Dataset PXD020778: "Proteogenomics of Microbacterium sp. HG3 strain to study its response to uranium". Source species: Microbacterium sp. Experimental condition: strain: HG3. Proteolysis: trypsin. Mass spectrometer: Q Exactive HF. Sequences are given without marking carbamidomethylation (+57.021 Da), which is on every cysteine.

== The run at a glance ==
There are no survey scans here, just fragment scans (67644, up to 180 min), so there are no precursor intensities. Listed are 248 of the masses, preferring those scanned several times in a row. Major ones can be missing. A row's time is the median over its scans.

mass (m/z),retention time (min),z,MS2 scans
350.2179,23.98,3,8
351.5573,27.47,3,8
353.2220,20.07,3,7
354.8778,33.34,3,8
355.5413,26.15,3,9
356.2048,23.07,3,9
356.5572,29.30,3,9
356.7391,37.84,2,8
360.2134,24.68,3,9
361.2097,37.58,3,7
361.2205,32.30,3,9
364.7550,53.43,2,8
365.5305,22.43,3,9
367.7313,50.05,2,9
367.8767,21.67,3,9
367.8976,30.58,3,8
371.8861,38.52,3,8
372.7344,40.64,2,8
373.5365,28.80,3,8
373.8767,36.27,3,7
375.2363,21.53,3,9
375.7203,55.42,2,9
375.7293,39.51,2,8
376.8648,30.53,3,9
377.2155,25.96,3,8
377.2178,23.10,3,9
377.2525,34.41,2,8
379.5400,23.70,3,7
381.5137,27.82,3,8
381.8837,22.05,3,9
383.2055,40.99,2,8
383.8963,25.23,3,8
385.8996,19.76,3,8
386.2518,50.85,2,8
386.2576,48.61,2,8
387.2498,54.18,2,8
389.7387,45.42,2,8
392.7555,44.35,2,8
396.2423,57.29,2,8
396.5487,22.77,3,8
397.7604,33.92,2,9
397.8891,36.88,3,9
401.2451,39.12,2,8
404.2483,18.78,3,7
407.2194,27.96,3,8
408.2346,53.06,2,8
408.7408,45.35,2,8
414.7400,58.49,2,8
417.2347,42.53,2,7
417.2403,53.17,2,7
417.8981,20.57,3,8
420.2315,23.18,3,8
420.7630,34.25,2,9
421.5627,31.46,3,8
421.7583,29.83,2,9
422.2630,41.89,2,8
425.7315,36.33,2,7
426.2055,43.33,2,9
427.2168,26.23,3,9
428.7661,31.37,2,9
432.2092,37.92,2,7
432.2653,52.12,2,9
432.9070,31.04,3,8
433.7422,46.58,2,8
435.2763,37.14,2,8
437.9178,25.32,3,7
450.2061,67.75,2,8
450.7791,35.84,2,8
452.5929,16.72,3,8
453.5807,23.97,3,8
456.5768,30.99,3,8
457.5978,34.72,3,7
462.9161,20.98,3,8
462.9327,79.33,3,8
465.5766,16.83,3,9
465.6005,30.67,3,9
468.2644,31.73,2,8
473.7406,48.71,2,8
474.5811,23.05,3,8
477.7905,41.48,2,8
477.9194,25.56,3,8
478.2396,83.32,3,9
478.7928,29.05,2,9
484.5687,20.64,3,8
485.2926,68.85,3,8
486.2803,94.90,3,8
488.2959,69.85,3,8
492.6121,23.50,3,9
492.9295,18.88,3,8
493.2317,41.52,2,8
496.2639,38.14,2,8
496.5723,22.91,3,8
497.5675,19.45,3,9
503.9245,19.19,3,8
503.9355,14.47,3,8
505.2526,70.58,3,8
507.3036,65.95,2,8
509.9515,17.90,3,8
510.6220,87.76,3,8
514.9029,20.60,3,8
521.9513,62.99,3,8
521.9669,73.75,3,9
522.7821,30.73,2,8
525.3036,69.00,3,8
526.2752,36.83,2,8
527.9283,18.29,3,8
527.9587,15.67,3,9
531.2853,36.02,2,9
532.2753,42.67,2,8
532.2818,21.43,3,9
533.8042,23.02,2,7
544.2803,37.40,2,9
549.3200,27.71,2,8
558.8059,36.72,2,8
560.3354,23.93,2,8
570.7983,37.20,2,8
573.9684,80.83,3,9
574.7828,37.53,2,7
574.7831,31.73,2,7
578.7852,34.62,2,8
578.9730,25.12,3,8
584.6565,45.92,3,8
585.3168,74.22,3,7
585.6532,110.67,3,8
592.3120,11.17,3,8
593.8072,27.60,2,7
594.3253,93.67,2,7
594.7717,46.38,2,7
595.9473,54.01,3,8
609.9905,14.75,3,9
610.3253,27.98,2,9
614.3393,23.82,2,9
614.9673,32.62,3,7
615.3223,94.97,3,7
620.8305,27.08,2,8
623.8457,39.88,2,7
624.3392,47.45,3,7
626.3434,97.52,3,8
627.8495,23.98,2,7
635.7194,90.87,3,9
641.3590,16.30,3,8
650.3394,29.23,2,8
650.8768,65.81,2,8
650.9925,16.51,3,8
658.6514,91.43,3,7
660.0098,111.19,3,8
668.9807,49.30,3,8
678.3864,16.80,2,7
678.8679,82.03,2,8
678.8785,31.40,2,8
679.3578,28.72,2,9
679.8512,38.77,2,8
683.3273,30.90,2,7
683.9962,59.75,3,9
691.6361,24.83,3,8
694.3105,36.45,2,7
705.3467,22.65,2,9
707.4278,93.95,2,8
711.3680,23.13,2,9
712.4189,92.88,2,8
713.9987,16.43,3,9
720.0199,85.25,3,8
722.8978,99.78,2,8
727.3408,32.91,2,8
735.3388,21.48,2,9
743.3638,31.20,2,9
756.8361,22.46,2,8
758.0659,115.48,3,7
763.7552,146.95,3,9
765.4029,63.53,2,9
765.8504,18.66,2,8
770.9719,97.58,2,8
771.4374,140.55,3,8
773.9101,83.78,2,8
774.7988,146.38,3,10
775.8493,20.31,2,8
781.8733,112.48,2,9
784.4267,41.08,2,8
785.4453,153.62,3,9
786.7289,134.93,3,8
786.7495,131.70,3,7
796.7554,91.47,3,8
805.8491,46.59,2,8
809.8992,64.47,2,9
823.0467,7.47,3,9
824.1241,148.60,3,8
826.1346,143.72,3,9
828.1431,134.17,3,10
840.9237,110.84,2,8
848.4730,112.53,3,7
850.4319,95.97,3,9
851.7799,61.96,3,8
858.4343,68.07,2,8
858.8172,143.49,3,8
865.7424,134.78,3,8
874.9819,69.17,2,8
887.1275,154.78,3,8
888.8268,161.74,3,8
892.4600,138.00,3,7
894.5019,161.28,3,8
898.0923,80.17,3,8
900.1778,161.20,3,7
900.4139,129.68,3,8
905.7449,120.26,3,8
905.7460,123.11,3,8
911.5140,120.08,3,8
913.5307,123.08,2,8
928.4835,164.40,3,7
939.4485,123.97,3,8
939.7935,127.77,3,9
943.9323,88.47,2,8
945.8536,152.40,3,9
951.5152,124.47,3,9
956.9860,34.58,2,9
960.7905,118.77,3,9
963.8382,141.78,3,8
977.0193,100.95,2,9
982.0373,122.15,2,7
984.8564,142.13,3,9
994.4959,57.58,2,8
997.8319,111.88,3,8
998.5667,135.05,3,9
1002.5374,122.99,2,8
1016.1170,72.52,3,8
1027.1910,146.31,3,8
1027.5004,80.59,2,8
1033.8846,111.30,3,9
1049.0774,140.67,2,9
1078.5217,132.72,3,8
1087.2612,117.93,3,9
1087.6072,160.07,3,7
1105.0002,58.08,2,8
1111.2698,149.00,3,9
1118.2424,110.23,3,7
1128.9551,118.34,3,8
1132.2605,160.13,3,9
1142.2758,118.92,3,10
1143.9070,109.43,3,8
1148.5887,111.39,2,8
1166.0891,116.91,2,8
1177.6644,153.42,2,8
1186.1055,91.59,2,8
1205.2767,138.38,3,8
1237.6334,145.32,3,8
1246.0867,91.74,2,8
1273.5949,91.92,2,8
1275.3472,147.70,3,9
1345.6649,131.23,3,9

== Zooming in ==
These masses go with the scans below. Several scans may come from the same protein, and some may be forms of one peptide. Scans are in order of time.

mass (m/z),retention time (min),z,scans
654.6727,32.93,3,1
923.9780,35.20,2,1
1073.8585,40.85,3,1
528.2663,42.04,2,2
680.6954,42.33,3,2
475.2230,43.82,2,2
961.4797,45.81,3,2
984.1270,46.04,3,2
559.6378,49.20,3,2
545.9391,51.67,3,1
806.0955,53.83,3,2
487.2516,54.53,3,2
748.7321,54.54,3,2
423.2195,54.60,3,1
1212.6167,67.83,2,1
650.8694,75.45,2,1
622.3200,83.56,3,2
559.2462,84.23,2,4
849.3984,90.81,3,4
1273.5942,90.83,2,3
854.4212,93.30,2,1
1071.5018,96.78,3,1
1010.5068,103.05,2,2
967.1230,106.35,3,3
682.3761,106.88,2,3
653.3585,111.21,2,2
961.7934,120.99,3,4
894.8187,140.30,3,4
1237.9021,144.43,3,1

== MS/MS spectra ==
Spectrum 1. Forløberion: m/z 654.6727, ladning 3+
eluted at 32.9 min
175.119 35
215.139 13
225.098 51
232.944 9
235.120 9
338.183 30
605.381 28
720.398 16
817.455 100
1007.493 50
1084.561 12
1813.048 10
Fragment annotation: 175.119 is y1; 215.139 is a2; 235.120 is int. HP; 605.381 is y5; 720.398 is y6; 817.455 is y7; 1007.493 is b8
Top candidate: ELHRIDNEHPDFIAVR selected as M+1 - probable

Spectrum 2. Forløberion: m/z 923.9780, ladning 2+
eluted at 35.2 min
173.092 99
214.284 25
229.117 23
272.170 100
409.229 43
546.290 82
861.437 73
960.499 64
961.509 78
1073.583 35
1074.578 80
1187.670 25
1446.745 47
Fragment annotation: 173.092 is b2; 229.117 is int. VE; 272.170 is y2; 409.229 is y3; 546.290 is y4; 861.437 is y7; 960.499 is y8; 961.509 is y8 M+1; 1073.583 is y9; 1074.578 is y9 M+1
Top candidate: TAVEGSDILVVTDHHPR selected as M+1 - probable

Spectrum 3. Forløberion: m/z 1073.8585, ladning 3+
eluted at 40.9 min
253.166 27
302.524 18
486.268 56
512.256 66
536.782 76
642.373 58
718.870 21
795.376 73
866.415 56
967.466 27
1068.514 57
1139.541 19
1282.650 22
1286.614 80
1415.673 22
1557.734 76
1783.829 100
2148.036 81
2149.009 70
Fragment annotation: 253.166 is b2-NH3; 486.268 is b4; 512.256 is y4; 536.782 is b9++; 642.373 is b5; 718.870 is b12++; 795.376 is y7; 866.415 is y8; 967.466 is y9; 1068.514 is y10; 1139.541 is y11; 1282.650 is b11-NH3; 1286.614 is y12; 1415.673 is y13; 1557.734 is y15; 1783.829 is y17; 2148.036 is y20
Top candidate: IRSERPAFDLNHPEAAEFATTAPGEREAH - probable

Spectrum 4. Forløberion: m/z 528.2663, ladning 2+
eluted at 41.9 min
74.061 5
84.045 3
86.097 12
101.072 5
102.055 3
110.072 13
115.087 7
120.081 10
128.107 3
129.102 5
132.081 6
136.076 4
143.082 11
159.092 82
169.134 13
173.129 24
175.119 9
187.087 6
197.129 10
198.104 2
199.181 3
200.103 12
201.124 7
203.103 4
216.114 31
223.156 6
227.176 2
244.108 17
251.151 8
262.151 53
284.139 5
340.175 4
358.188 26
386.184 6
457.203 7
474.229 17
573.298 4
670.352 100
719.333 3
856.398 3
Fragment annotation: 115.087 is a2; 143.082 is b2; 159.092 is imm W; 169.134 is int. PV-CO; 175.119 is y1; 197.129 is int. PV; 200.103 is b3; 216.114 is int. GW-CO; 244.108 is int. GW; 262.151 is y2; 284.139 is int. WP; 358.188 is a4; 386.184 is b4; 457.203 is y4-NH3; 474.229 is y4; 573.298 is y5; 670.352 is y6
Top candidate: AAGWPVPDSR - confident

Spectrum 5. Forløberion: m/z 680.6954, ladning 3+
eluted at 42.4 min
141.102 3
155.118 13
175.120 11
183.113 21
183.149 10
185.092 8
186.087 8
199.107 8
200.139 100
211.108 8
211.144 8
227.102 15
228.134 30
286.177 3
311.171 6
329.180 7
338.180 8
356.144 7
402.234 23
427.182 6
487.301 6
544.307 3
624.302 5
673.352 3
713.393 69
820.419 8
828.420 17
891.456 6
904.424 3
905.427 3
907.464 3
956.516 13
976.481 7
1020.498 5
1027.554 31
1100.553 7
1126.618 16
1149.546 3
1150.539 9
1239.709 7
Fragment annotation: 175.120 is y1; 186.087 is int. GGA; 199.107 is int. PE-CO; 200.139 is a2; 211.108 is b2-NH3; 227.102 is int. PE; 228.134 is b2; 311.171 is b3-H2O; 329.180 is b3; 487.301 is y4; 713.393 is y6; 828.420 is y7; 956.516 is y8; 1027.554 is y9; 1126.618 is y10; 1239.709 is y11
Top candidate: NLTTGEGGALVAKDPELAQR - confident

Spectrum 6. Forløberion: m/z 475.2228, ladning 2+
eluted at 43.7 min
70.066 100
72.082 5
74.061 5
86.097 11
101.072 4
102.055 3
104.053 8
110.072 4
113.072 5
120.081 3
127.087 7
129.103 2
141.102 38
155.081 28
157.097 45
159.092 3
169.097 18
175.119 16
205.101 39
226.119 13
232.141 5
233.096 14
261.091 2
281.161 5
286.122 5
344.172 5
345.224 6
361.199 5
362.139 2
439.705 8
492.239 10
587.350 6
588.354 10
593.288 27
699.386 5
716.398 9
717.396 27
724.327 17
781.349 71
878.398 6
Fragment annotation: 70.066 is imm P; 74.061 is imm T; 104.053 is imm M; 127.087 is int. PG-CO; 141.102 is a2; 155.081 is int. PG; 159.092 is imm W; 169.097 is b2; 175.119 is y1; 205.101 is int. MT-CO; 226.119 is b3; 233.096 is int. MT; 286.122 is int. PGM; 344.172 is y2-NH3; 361.199 is y2; 439.705 is y7++; 492.239 is y3; 593.288 is y4; 724.327 is y5; 781.349 is y6; 878.398 is y7
Top candidate: APGMTMWR - confident

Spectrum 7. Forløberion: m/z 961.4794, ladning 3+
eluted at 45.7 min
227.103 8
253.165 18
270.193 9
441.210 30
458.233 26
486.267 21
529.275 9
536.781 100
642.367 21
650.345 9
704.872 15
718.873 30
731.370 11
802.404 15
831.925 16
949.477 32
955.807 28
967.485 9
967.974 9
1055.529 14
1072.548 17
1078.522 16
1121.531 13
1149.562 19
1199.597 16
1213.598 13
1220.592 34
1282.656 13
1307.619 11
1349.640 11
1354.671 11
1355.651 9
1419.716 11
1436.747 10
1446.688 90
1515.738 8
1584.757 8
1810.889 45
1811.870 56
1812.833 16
Against scan 3, the neutral mass is about 337.14 Da lighter. Shared peaks include that scan's b4, b5, b9++ and b12++. Shifted by that mass: scan 3's y7 to 458.233 (y4 here), y8 to 529.275 (y5 here), y10 to 731.370 (y7 here), y11 to 802.404 (y8 here), y12 to 949.477 (y9 here).
Fragment annotation: 227.103 is int. PE; 253.165 is b2-NH3; 270.193 is b2; 441.210 is y4-NH3; 458.233 is y4; 486.267 is b4; 529.275 is y5; 536.781 is b9++; 642.367 is b5; 650.345 is b11++; 718.873 is b12++; 731.370 is y7; 802.404 is y8; 831.925 is b14++; 949.477 is y9; 955.807 is p-NH3+++; 967.485 is b17++; 1055.529 is b9-NH3; 1072.548 is b9; 1078.522 is y10; 1149.562 is y11; 1220.592 is y12; 1282.656 is b11-NH3; 1349.640 is y13; 1354.671 is b25++; 1419.716 is b12-NH3; 1436.747 is b12; 1446.688 is y14; 1810.889 is y17
Top candidate: IRSERPAFDLNHPEAAEFATTAPGER - confident

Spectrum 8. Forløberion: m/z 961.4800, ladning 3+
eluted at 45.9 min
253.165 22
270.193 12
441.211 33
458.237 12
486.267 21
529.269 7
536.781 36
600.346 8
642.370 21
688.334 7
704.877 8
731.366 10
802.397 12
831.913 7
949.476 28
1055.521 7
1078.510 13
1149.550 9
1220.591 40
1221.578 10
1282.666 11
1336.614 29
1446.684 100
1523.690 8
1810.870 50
Same precursor as scan 7 and at about the same time. Shared peaks include that scan's y7, y8, y9, y10, y11, y12, y14 and y17.
Fragment annotation: 253.165 is b2-NH3; 270.193 is b2; 441.211 is y4-NH3; 458.237 is y4; 486.267 is b4; 529.269 is y5; 536.781 is b9++; 642.370 is b5; 731.366 is y7; 802.397 is y8; 831.913 is b14++; 949.476 is y9; 1055.521 is b9-NH3; 1078.510 is y10; 1149.550 is y11; 1220.591 is y12; 1282.666 is b11-NH3; 1446.684 is y14; 1810.870 is y17
Top candidate: IRSERPAFDLNHPEAAEFATTAPGER - confident

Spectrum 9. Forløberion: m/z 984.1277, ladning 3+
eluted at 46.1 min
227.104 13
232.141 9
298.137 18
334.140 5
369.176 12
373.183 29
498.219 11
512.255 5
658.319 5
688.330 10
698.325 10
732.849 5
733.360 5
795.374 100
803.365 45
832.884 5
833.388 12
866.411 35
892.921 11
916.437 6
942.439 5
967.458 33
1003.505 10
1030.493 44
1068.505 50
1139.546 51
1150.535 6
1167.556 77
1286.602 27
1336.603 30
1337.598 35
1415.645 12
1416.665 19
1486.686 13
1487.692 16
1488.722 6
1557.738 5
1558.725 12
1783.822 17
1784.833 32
Relative to scan 3, the neutral mass is about 269.19 Da lighter. Shared peaks include that scan's y8, y9, y10, y11, y12, y13, y15 and y17. Shifted by that mass: scan 3's b5 to 373.183 (b3 here).
Fragment annotation: 227.104 is b4-NH3++; 298.137 is int. PEA; 334.140 is int. AFD; 369.176 is int. PEAA; 373.183 is b3; 498.219 is int. PEAAE; 512.255 is y4; 658.319 is int. PAFDLN; 688.330 is b6; 698.325 is y6; 732.849 is b13++; 795.374 is y7; 803.365 is b7; 832.884 is b15++; 866.411 is y8; 916.437 is b8; 967.458 is y9; 1030.493 is b9; 1068.505 is y10; 1139.546 is y11; 1150.535 is b10-NH3; 1167.556 is b10; 1286.602 is y12; 1415.645 is y13; 1486.686 is y14; 1487.692 is y14 M+1; 1557.738 is y15; 1783.822 is y17; 1784.833 is y17 M+1
Top candidate: SERPAFDLNHPEAAEFATTAPGEREAH - confident

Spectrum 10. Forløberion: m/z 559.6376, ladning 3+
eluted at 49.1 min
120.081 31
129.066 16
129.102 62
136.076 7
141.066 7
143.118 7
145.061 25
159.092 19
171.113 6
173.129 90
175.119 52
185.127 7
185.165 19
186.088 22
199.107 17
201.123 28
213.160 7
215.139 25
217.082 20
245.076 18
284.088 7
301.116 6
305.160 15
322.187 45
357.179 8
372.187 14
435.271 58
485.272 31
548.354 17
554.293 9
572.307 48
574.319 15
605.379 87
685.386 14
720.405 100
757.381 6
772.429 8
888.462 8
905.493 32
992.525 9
Fragment annotation: 120.081 is imm F; 143.118 is int. GL-CO; 145.061 is int. SG; 171.113 is int. GL; 173.129 is a2; 175.119 is y1; 186.088 is int. GQ; 201.123 is b2; 301.116 is int. GQD; 305.160 is y2-NH3; 322.187 is y2; 357.179 is int. GGEL; 372.187 is int. KGGE; 435.271 is y3; 548.354 is y4; 554.293 is b6-H2O; 572.307 is b6; 605.379 is y5; 685.386 is b7; 720.405 is y6; 772.429 is b8; 888.462 is y8-NH3; 905.493 is y8; 992.525 is y9
Top candidate: TVKGGELSGQDGLLFR - confident

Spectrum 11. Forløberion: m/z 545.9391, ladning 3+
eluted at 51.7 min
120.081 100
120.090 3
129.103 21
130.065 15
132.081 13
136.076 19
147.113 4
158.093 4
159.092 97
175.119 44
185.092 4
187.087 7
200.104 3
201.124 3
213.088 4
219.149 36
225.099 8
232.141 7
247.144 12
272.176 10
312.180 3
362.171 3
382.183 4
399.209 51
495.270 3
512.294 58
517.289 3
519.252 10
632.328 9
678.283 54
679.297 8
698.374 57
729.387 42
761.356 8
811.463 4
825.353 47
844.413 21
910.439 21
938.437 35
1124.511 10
Fragment annotation: 120.081 is imm F; 136.076 is imm Y; 158.093 is y1-NH3; 159.092 is imm W; 175.119 is y1; 201.124 is int. IS; 225.099 is int. SH; 312.180 is y2; 382.183 is y3-NH3; 399.209 is y3; 495.270 is y4-NH3; 512.294 is y4; 678.283 is b6; 698.374 is y5; 811.463 is y6; 825.353 is b7; 910.439 is a8; 938.437 is b8; 1124.511 is b9
Top candidate: YGRDADFLWISHR - confident

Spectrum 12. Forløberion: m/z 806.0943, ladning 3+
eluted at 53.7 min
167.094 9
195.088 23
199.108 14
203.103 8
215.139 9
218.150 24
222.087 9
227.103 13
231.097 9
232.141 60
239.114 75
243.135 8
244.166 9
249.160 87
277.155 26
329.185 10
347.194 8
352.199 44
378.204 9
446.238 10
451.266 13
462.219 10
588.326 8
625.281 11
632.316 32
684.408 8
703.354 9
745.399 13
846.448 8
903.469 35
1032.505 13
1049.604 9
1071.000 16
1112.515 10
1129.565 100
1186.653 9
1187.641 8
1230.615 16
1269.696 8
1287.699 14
Fragment annotation: 199.108 is int. TP; 215.139 is int. LT; 227.103 is int. PE; 232.141 is y2; 239.114 is b2; 243.135 is int. LE; 352.199 is b3; 446.238 is y4; 451.266 is b4; 588.326 is b5; 632.316 is y5; 703.354 is b6; 745.399 is y6; 846.448 is y7; 903.469 is y8; 1032.505 is y9; 1129.565 is y10; 1186.653 is b10; 1230.615 is y11; 1269.696 is b11-H2O; 1287.699 is b11
Top candidate: THLVHDKLELTPEGTIWVDGR - confident
Likely also present: LYTESLVGRGDITEQEYDEAK [z=3] - 218.150 is y2; 277.155 is b2; 347.194 is y3; 378.204 is b3; 462.219 is y4; 625.281 is y5

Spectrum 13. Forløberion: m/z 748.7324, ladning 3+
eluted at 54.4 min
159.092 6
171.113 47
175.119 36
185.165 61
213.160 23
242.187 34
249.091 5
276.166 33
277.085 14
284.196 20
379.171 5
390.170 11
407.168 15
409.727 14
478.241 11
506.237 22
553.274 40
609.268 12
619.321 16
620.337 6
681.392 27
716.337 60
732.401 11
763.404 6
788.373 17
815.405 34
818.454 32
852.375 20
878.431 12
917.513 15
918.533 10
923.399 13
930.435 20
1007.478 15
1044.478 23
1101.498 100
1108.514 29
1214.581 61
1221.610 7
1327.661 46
Fragment annotation: 171.113 is b2; 175.119 is y1; 185.165 is int. VL-CO; 213.160 is int. VL; 242.187 is int. LK; 284.196 is b3; 407.168 is int. PGDH; 409.727 is b8++; 478.241 is y4-H2O; 506.237 is int. PGDHV; 553.274 is y5; 619.321 is int. PGDHVL; 681.392 is b7; 716.337 is y6; 815.405 is y7; 818.454 is b8; 917.513 is b9; 930.435 is y8; 1044.478 is y9; 1101.498 is y10; 1214.581 is y11; 1327.661 is y12
Top candidate: GILKPGDHVLLGNDVYGGTYR - confident

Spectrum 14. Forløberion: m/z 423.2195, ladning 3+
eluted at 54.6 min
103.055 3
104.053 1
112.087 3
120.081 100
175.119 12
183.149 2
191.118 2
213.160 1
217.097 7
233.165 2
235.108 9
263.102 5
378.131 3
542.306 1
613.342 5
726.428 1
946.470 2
Fragment annotation: 112.087 is imm R-NH3; 120.081 is imm F; 175.119 is y1; 235.108 is a2; 263.102 is b2; 378.131 is b3; 542.306 is y4-NH3; 613.342 is y5-NH3; 726.428 is y6-NH3
Top candidate: FDDFIALRDR - probable

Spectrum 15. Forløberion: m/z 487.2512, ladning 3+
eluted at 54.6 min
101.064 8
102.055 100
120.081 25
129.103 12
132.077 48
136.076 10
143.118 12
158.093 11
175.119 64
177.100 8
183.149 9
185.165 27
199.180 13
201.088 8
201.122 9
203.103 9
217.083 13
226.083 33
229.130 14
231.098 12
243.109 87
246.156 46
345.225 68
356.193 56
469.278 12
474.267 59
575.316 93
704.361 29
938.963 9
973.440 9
Fragment annotation: 102.055 is imm E; 158.093 is y1-NH3; 175.119 is y1; 201.088 is int. EA; 201.122 is int. IS; 203.103 is int. ET-CO; 217.083 is int. SE; 226.083 is b2-NH3; 229.130 is y2-NH3; 231.098 is int. ET; 243.109 is b2; 246.156 is y2; 345.225 is y3; 356.193 is b3; 469.278 is b4; 474.267 is y4; 575.316 is y5; 704.361 is y6
Top candidate: NQLISEAETEVAR - confident

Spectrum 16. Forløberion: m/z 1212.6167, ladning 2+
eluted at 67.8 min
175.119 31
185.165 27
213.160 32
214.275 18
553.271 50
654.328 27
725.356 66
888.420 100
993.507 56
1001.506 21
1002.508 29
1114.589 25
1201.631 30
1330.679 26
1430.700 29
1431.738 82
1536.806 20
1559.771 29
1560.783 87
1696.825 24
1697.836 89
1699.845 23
Fragment annotation: 175.119 is y1; 185.165 is a2; 213.160 is b2; 553.271 is y5; 654.328 is y6; 725.356 is y7; 888.420 is y8; 993.507 is b10; 1001.506 is y9; 1002.508 is y9 M+1; 1114.589 is y10; 1201.631 is y11; 1559.771 is y14; 1560.783 is y14 M+1; 1696.825 is y15; 1697.836 is y15 M+1
Top candidate: VILGSGAEHETQSLIYATGSAYR selected as M+1 - confident

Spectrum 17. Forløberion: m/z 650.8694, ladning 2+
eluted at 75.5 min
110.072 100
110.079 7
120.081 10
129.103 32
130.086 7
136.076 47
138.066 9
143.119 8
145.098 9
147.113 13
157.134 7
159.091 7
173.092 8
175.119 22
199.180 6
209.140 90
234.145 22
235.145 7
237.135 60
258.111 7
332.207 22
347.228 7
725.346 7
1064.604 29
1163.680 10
Fragment annotation: 110.072 is imm H; 120.081 is imm F; 129.103 is y1-H2O; 130.086 is y1-NH3; 147.113 is y1; 209.140 is a2; 234.145 is y2; 237.135 is b2; 332.207 is b3-H2O; 347.228 is y3
Top candidate: HVLIIFDDLSK selected as M+1 - likely

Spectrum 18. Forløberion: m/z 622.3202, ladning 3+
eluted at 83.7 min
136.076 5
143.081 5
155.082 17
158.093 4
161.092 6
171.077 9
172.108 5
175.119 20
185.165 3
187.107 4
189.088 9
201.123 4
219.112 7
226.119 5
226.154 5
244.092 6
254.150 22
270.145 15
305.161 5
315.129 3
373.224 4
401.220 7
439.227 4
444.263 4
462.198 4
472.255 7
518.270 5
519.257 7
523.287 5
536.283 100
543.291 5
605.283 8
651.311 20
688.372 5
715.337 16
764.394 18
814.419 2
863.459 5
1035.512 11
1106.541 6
Fragment annotation: 136.076 is imm Y; 143.081 is int. AA; 155.082 is int. PG; 158.093 is y1-NH3; 161.092 is a2; 171.077 is b2-H2O; 175.119 is y1; 187.107 is int. SV; 189.088 is b2; 219.112 is int. FA; 244.092 is int. AGD; 254.150 is int. VPG; 270.145 is b3-H2O; 315.129 is int. AAGD; 401.220 is int. PGVF; 439.227 is y3; 472.255 is int. PGVFA; 518.270 is y4-H2O; 519.257 is y4-NH3; 523.287 is b6-H2O; 536.283 is y4; 543.291 is int. PGVFAA; 651.311 is y5; 688.372 is b7; 764.394 is y6; 863.459 is y7; 1035.512 is y9; 1106.541 is y10
Top candidate: TSVPGVFAAGDVIDPTYR - confident

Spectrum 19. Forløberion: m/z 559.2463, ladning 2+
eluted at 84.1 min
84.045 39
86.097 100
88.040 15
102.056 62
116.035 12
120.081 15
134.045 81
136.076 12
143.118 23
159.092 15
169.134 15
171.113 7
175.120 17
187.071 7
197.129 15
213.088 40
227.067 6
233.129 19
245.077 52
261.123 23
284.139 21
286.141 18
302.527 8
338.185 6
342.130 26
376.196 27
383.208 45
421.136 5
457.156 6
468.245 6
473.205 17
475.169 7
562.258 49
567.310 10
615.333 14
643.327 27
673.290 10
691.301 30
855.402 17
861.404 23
Fragment annotation: 84.045 is imm E-H2O; 88.040 is imm D; 102.056 is imm E; 116.035 is y1-H2O; 134.045 is y1; 136.076 is imm Y; 159.092 is imm W; 245.077 is y2-H2O; 284.139 is b2; 342.130 is int. PDE; 383.208 is b3; 457.156 is y4-H2O; 473.205 is int. PYPD; 475.169 is y4; 615.333 is a5; 643.327 is b5; 855.402 is b7
Top candidate: WPVPYPDED - confident

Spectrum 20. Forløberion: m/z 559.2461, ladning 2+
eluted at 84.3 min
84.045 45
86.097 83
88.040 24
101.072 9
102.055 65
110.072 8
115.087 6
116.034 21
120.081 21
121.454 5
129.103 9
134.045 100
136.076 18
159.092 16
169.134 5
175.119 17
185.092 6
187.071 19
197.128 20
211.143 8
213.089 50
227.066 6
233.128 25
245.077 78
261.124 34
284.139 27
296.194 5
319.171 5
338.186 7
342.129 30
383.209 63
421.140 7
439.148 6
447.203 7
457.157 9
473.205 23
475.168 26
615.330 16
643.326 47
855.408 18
The same precursor as scan 19 and at about the same time. The peaks in common include that scan's b2, b3, b5, b7, y1 and y4.
Fragment annotation: 84.045 is imm E-H2O; 88.040 is imm D; 102.055 is imm E; 116.034 is y1-H2O; 134.045 is y1; 136.076 is imm Y; 159.092 is imm W; 169.134 is int. PV-CO; 185.092 is int. PD-CO; 197.128 is int. PV; 213.089 is int. PD; 233.128 is int. PY-CO; 245.077 is y2-H2O; 261.124 is int. PY; 284.139 is b2; 342.129 is int. PDE; 383.209 is b3; 457.157 is y4-H2O; 473.205 is int. PYPD; 475.168 is y4; 615.330 is a5; 643.326 is b5; 855.408 is b7
Top candidate: WPVPYPDED - confident

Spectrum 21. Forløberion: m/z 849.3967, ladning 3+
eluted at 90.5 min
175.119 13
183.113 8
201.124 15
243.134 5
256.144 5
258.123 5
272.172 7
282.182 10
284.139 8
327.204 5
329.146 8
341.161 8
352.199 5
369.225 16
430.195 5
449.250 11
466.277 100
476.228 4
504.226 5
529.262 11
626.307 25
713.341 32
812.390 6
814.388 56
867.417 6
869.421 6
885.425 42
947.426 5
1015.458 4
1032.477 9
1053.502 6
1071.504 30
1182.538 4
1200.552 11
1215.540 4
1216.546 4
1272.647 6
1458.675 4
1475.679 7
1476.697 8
Fragment annotation: 175.119 is y1; 183.113 is b2-H2O; 201.124 is b2; 243.134 is int. LE; 256.144 is int. PW-CO; 258.123 is int. WA; 272.172 is y2; 282.182 is b3-H2O; 284.139 is int. PW; 329.146 is int. VND; 341.161 is int. PWG; 352.199 is y3-NH3; 369.225 is y3; 430.195 is int. TVND; 449.250 is y4-NH3; 466.277 is y4; 504.226 is int. PWGY; 529.262 is b5; 713.341 is y6; 812.390 is b7; 814.388 is y7; 867.417 is y8-H2O; 869.421 is b8; 885.425 is y8; 1015.458 is b9-NH3; 1032.477 is b9; 1053.502 is y9-H2O; 1071.504 is y9; 1182.538 is y10-H2O; 1200.552 is y10; 1215.540 is b12-H2O; 1216.546 is b12-H2O M+1; 1475.679 is b14
Top candidate: VTVNDPWGYGGSLEWATSCPPPR - confident

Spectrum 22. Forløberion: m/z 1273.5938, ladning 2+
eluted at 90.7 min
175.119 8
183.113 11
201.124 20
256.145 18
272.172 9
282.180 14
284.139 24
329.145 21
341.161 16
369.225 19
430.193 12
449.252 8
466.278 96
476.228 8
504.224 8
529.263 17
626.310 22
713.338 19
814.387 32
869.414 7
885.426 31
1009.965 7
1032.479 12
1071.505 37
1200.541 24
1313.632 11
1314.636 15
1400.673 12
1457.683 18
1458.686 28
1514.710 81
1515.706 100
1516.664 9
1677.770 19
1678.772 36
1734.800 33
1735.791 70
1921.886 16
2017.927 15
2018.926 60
Same neutral mass as scan 21, at another charge and at about the same time. Recurring here: scan 21's y2, y3, y4, y6, y7, y8, y9 and y10.
Fragment annotation: 175.119 is y1; 183.113 is b2-H2O; 201.124 is b2; 256.145 is int. PW-CO; 272.172 is y2; 282.180 is b3-H2O; 284.139 is int. PW; 329.145 is int. VND; 341.161 is int. PWG; 369.225 is y3; 430.193 is int. TVND; 449.252 is y4-NH3; 466.278 is y4; 504.224 is int. PWGY; 529.263 is b5; 626.310 is b6; 713.338 is y6; 814.387 is y7; 869.414 is b8; 885.426 is y8; 1032.479 is b9; 1071.505 is y9; 1200.541 is y10; 1313.632 is y11; 1314.636 is y11 M+1; 1400.673 is y12; 1457.683 is y13; 1458.686 is y13 M+1; 1514.710 is y14; 1515.706 is y14 M+1; 1677.770 is y15; 1678.772 is y15 M+1; 1734.800 is y16; 2017.927 is y18
Top candidate: VTVNDPWGYGGSLEWATSCPPPR - confident

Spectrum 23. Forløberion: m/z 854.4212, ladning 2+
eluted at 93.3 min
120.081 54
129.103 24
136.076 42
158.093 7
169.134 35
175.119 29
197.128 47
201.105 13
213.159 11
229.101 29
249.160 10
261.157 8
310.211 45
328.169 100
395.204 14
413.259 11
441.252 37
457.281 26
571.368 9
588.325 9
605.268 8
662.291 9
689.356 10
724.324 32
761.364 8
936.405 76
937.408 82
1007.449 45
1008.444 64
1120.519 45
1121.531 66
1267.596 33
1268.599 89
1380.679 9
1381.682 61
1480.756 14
Fragment annotation: 120.081 is imm F; 136.076 is imm Y; 158.093 is y1-NH3; 169.134 is int. PV-CO; 175.119 is y1; 197.128 is int. PV; 201.105 is a2; 213.159 is int. VL; 229.101 is b2; 261.157 is int. LF; 310.211 is int. PVL; 328.169 is b3; 395.204 is y3; 413.259 is a4; 441.252 is b4; 457.281 is int. PVLF; 588.325 is b5; 724.324 is y6; 936.405 is y8; 937.408 is y8 M+1; 1007.449 is y9; 1120.519 is y10; 1267.596 is y11; 1380.679 is y12
Top candidate: MPVLFLAPDAEEYGR - confident

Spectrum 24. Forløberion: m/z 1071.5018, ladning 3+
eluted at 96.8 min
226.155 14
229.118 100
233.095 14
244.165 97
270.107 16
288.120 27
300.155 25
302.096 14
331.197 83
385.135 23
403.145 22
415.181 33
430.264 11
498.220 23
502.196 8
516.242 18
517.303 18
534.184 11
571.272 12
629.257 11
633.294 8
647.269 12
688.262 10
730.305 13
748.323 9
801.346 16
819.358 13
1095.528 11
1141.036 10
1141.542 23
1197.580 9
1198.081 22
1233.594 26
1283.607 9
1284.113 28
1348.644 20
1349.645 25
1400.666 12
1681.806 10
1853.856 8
Fragment annotation: 226.155 is y2-H2O; 229.118 is b2; 233.095 is int. TM; 244.165 is y2; 270.107 is int. ADT-H2O; 288.120 is int. ADT; 300.155 is b3; 302.096 is int. DAD; 331.197 is y3; 403.145 is int. DADT; 415.181 is b4; 430.264 is y4; 498.220 is b5-H2O; 517.303 is y5; 629.257 is b6-H2O; 647.269 is b6; 730.305 is b7-H2O; 748.323 is b7; 801.346 is b8-H2O; 819.358 is b8; 1095.528 is y10; 1141.036 is y21++; 1141.542 is y21++ M+1; 1197.580 is y22++; 1198.081 is y22++ M+1; 1283.607 is y24++; 1348.644 is y12-H2O; 1349.645 is y12-NH3
Top candidate: LDADTMTAIDEALGDTVNRDAENTYSVSPK - probable

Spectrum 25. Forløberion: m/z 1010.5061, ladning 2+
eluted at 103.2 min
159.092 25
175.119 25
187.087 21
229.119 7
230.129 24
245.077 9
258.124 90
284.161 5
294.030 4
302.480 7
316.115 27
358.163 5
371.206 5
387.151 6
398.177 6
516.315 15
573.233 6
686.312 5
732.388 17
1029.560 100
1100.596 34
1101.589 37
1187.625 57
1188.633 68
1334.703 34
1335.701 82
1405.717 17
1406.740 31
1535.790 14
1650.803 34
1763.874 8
Fragment annotation: 159.092 is imm W; 175.119 is y1; 229.119 is int. ID; 230.129 is a2; 245.077 is int. DE; 258.124 is b2; 316.115 is int. DEA; 358.163 is int. IDE; 371.206 is b3; 516.315 is y4; 686.312 is b6; 732.388 is y6; 1029.560 is y9; 1100.596 is y10; 1101.589 is y10 M+1; 1187.625 is y11; 1188.633 is y11 M+1; 1334.703 is y12; 1405.717 is y13
Top candidate: AWIDEAFSAPTVSEIVER - confident

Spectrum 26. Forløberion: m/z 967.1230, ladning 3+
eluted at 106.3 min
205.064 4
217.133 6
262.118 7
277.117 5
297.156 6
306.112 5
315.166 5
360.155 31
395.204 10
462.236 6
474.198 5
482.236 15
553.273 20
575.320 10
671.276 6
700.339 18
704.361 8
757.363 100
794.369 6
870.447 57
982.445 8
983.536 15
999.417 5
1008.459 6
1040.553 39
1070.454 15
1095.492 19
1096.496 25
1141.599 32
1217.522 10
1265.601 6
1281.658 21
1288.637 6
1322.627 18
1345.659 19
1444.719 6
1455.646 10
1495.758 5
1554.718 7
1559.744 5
Fragment annotation: 205.064 is int. GM[Oxidation]; 277.117 is int. EF; 297.156 is b3-H2O; 306.112 is int. GM[Oxidation]T; 315.166 is b3; 360.155 is int. PFD; 395.204 is y3; 462.236 is b4; 474.198 is int. DNPF; 482.236 is y4; 553.273 is y5; 575.320 is b5; 700.339 is y6; 704.361 is b6; 757.363 is y7; 870.447 is y8; 982.445 is b8; 983.536 is y9; 1008.459 is y19-NH3++; 1040.553 is y10; 1096.496 is b9; 1141.599 is y11; 1281.658 is y13-CH4SO; 1288.637 is y12; 1345.659 is y13; 1444.719 is y14; 1455.646 is b12; 1495.758 is y15-CH4SO; 1554.718 is b13; 1559.744 is y15
Top candidate: GKEFIEYDNPFDVGM[Oxidation]TGLLGFASGYR - confident

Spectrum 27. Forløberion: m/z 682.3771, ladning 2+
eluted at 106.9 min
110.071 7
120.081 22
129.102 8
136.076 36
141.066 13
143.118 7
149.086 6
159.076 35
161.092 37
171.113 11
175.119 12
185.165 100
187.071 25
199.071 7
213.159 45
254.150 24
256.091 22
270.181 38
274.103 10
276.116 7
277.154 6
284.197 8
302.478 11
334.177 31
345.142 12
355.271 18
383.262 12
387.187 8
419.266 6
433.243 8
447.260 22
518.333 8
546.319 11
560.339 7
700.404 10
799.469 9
Fragment annotation: 136.076 is imm Y; 141.066 is int. GT-H2O; 143.118 is int. IG-CO; 159.076 is int. GT; 161.092 is y2; 171.113 is int. IG; 185.165 is a2; 187.071 is int. DA; 213.159 is b2; 256.091 is int. GTD-H2O; 270.181 is b3; 274.103 is int. GTD; 276.116 is y3; 277.154 is int. LY; 284.197 is int. IGL; 334.177 is int. GLY; 355.271 is a4; 383.262 is b4; 387.187 is int. LGTD; 447.260 is int. IGLY; 518.333 is a5; 546.319 is b5; 799.469 is b8-H2O
Top candidate: VIGLYLGTLGTDAA - probable

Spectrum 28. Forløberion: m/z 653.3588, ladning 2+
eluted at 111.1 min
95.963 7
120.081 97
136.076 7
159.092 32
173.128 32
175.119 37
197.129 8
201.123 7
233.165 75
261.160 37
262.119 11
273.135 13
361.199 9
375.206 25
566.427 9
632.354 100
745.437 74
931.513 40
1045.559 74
Fragment annotation: 120.081 is imm F; 159.092 is imm W; 175.119 is y1; 233.165 is a2; 261.160 is b2; 262.119 is int. FN; 361.199 is y2; 375.206 is b3; 632.354 is y5; 745.437 is y6; 931.513 is y7; 1045.559 is y8
Top candidate: IFNWIGTLWR - confident

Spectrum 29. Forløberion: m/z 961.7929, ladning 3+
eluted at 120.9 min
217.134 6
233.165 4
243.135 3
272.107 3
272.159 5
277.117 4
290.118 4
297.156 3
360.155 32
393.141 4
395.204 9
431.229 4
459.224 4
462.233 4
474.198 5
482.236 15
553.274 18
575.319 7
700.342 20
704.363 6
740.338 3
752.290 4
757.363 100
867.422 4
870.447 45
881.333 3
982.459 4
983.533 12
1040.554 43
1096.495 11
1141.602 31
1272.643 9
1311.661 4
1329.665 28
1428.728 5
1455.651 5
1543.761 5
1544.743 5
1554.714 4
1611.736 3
Compared with scan 26, the neutral mass is about 15.99 Da lighter. Shared peaks include that scan's y4, y5, y6, y7, y8, y9, y10 and y11. Shifted by that mass: scan 26's y12 to 1272.643, y13 to 1329.665, y14 to 1428.728, y15 to 1543.761.
Fragment annotation: 243.135 is int. IE; 272.107 is int. GMT-H2O; 272.159 is int. TGL; 277.117 is int. EF; 290.118 is int. GMT; 297.156 is b3-H2O; 360.155 is int. PFD; 393.141 is int. YDN; 395.204 is y3; 459.224 is int. PFDV; 462.233 is b4; 474.198 is int. DNPF; 482.236 is y4; 553.274 is y5; 575.319 is b5; 700.342 is y6; 704.363 is b6; 740.338 is y7-NH3; 757.363 is y7; 867.422 is b7; 870.447 is y8; 982.459 is b8; 983.533 is y9; 1040.554 is y10; 1096.495 is b9; 1141.602 is y11; 1272.643 is y12; 1311.661 is y13-H2O; 1329.665 is y13; 1428.728 is y14; 1455.651 is b12; 1543.761 is y15; 1554.714 is b13; 1611.736 is b14
Top candidate: GKEFIEYDNPFDVGMTGLLGFASGYR - confident

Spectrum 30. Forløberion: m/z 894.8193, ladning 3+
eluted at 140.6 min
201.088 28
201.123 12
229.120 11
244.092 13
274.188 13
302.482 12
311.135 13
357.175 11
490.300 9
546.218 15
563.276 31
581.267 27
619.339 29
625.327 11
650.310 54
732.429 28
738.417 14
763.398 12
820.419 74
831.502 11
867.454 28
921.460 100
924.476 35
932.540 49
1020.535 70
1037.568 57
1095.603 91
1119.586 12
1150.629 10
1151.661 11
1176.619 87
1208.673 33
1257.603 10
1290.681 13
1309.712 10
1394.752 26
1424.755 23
Fragment annotation: 201.088 is int. AE; 201.123 is int. VT; 229.120 is int. LD; 244.092 is int. DQ; 357.175 is b4-H2O; 563.276 is y5; 625.327 is b6; 650.310 is y6; 738.417 is b7; 763.398 is y7; 820.419 is y8; 867.454 is b8; 921.460 is y9; 924.476 is b9; 1020.535 is y10; 1037.568 is b10; 1095.603 is b22-NH3++; 1119.586 is y11; 1150.629 is b11; 1176.619 is y12
Top candidate: TSVSHLLEGILDQIGVVTGLSSTAER - probable

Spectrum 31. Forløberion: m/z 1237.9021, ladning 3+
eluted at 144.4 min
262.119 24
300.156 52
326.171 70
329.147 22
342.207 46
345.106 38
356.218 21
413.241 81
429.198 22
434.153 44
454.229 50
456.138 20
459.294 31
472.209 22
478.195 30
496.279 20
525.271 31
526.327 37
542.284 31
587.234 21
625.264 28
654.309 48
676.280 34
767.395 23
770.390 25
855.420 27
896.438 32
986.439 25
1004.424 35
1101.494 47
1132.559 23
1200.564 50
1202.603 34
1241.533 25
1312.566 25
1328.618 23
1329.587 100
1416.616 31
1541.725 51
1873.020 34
Fragment annotation: no ion series assigned
Top candidate: no confident match

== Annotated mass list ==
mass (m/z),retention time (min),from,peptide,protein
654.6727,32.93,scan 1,ELHRIDNEHPDFIAVR selected as M+1,-
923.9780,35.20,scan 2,TAVEGSDILVVTDHHPR selected as M+1,"UDP-N-acetylmuramoyl-L-alanyl-D-glutamate--2, 6-diaminopimelate ligase (A0ACD4B1X1)"
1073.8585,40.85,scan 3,IRSERPAFDLNHPEAAEFATTAPGEREAH,ctaD1
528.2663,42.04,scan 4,AAGWPVPDSR,"UDP-N-acetylmuramoyl-L-alanyl-D-glutamate--2, 6-diaminopimelate ligase (A0ACD4B1X1)"
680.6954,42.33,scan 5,NLTTGEGGALVAKDPELAQR,-
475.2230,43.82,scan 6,APGMTMWR,ctaD1
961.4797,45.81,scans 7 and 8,IRSERPAFDLNHPEAAEFATTAPGER,ctaD1
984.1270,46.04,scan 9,SERPAFDLNHPEAAEFATTAPGEREAH,ctaD1
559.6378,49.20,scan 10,TVKGGELSGQDGLLFR,-
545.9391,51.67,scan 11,YGRDADFLWISHR,-
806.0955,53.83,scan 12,THLVHDKLELTPEGTIWVDGR,trxB
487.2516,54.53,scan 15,NQLISEAETEVAR,-
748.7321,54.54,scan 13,GILKPGDHVLLGNDVYGGTYR,-
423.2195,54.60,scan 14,FDDFIALRDR,-
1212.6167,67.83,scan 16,VILGSGAEHETQSLIYATGSAYR selected as M+1,trxB
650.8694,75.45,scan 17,HVLIIFDDLSK selected as M+1 (uncertain),"atpA, if the peptide is right"
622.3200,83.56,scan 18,TSVPGVFAAGDVIDPTYR,trxB
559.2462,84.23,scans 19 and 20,WPVPYPDED,"UDP-N-acetylmuramoyl-L-alanyl-D-glutamate--2, 6-diaminopimelate ligase (A0ACD4B1X1)"
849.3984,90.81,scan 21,VTVNDPWGYGGSLEWATSCPPPR,ctaD1
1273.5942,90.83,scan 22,VTVNDPWGYGGSLEWATSCPPPR,ctaD1
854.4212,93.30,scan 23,MPVLFLAPDAEEYGR,-
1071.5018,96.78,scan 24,LDADTMTAIDEALGDTVNRDAENTYSVSPK,-
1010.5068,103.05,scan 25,AWIDEAFSAPTVSEIVER,-
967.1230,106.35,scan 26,GKEFIEYDNPFDVGM[Oxidation]TGLLGFASGYR,-
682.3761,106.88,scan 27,VIGLYLGTLGTDAA,ABC transporter ATP-binding protein (A0AAD3X1I4)
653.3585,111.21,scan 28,IFNWIGTLWR,ctaD1
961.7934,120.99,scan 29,GKEFIEYDNPFDVGMTGLLGFASGYR,-
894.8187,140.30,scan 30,TSVSHLLEGILDQIGVVTGLSSTAER,"UDP-N-acetylmuramoyl-L-alanyl-D-glutamate--2, 6-diaminopimelate ligase (A0ACD4B1X1)"
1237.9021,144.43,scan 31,unassigned,-

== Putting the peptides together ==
- Scans 2, 4, 19, 20 and 30: 4 peptides of UDP-N-acetylmuramoyl-L-alanyl-D-glutamate--2, 6-diaminopimelate ligase (NMQ05_10660, A0ACD4B1X1, Microbacterium maritypicum). These scans cover residues 140-165, 427-443 and 522-540 of its 540 residues.
- Scans 3, 6, 7, 8, 9, 21, 22 and 28: 6 peptides of Cytochrome c oxidase subunit 1 (ctaD1, A0A4Y4B317, Microbacterium maritypicum). These scans cover residues 211-218, 354-363, 518-540 and 549-577 of its 577 residues.
- Scans 12, 16 and 18: 3 peptides of Thioredoxin reductase (trxB, A0AAD3X076, Microbacterium maritypicum). These scans cover residues 93-115, 242-262 and 266-283 of its 326 residues.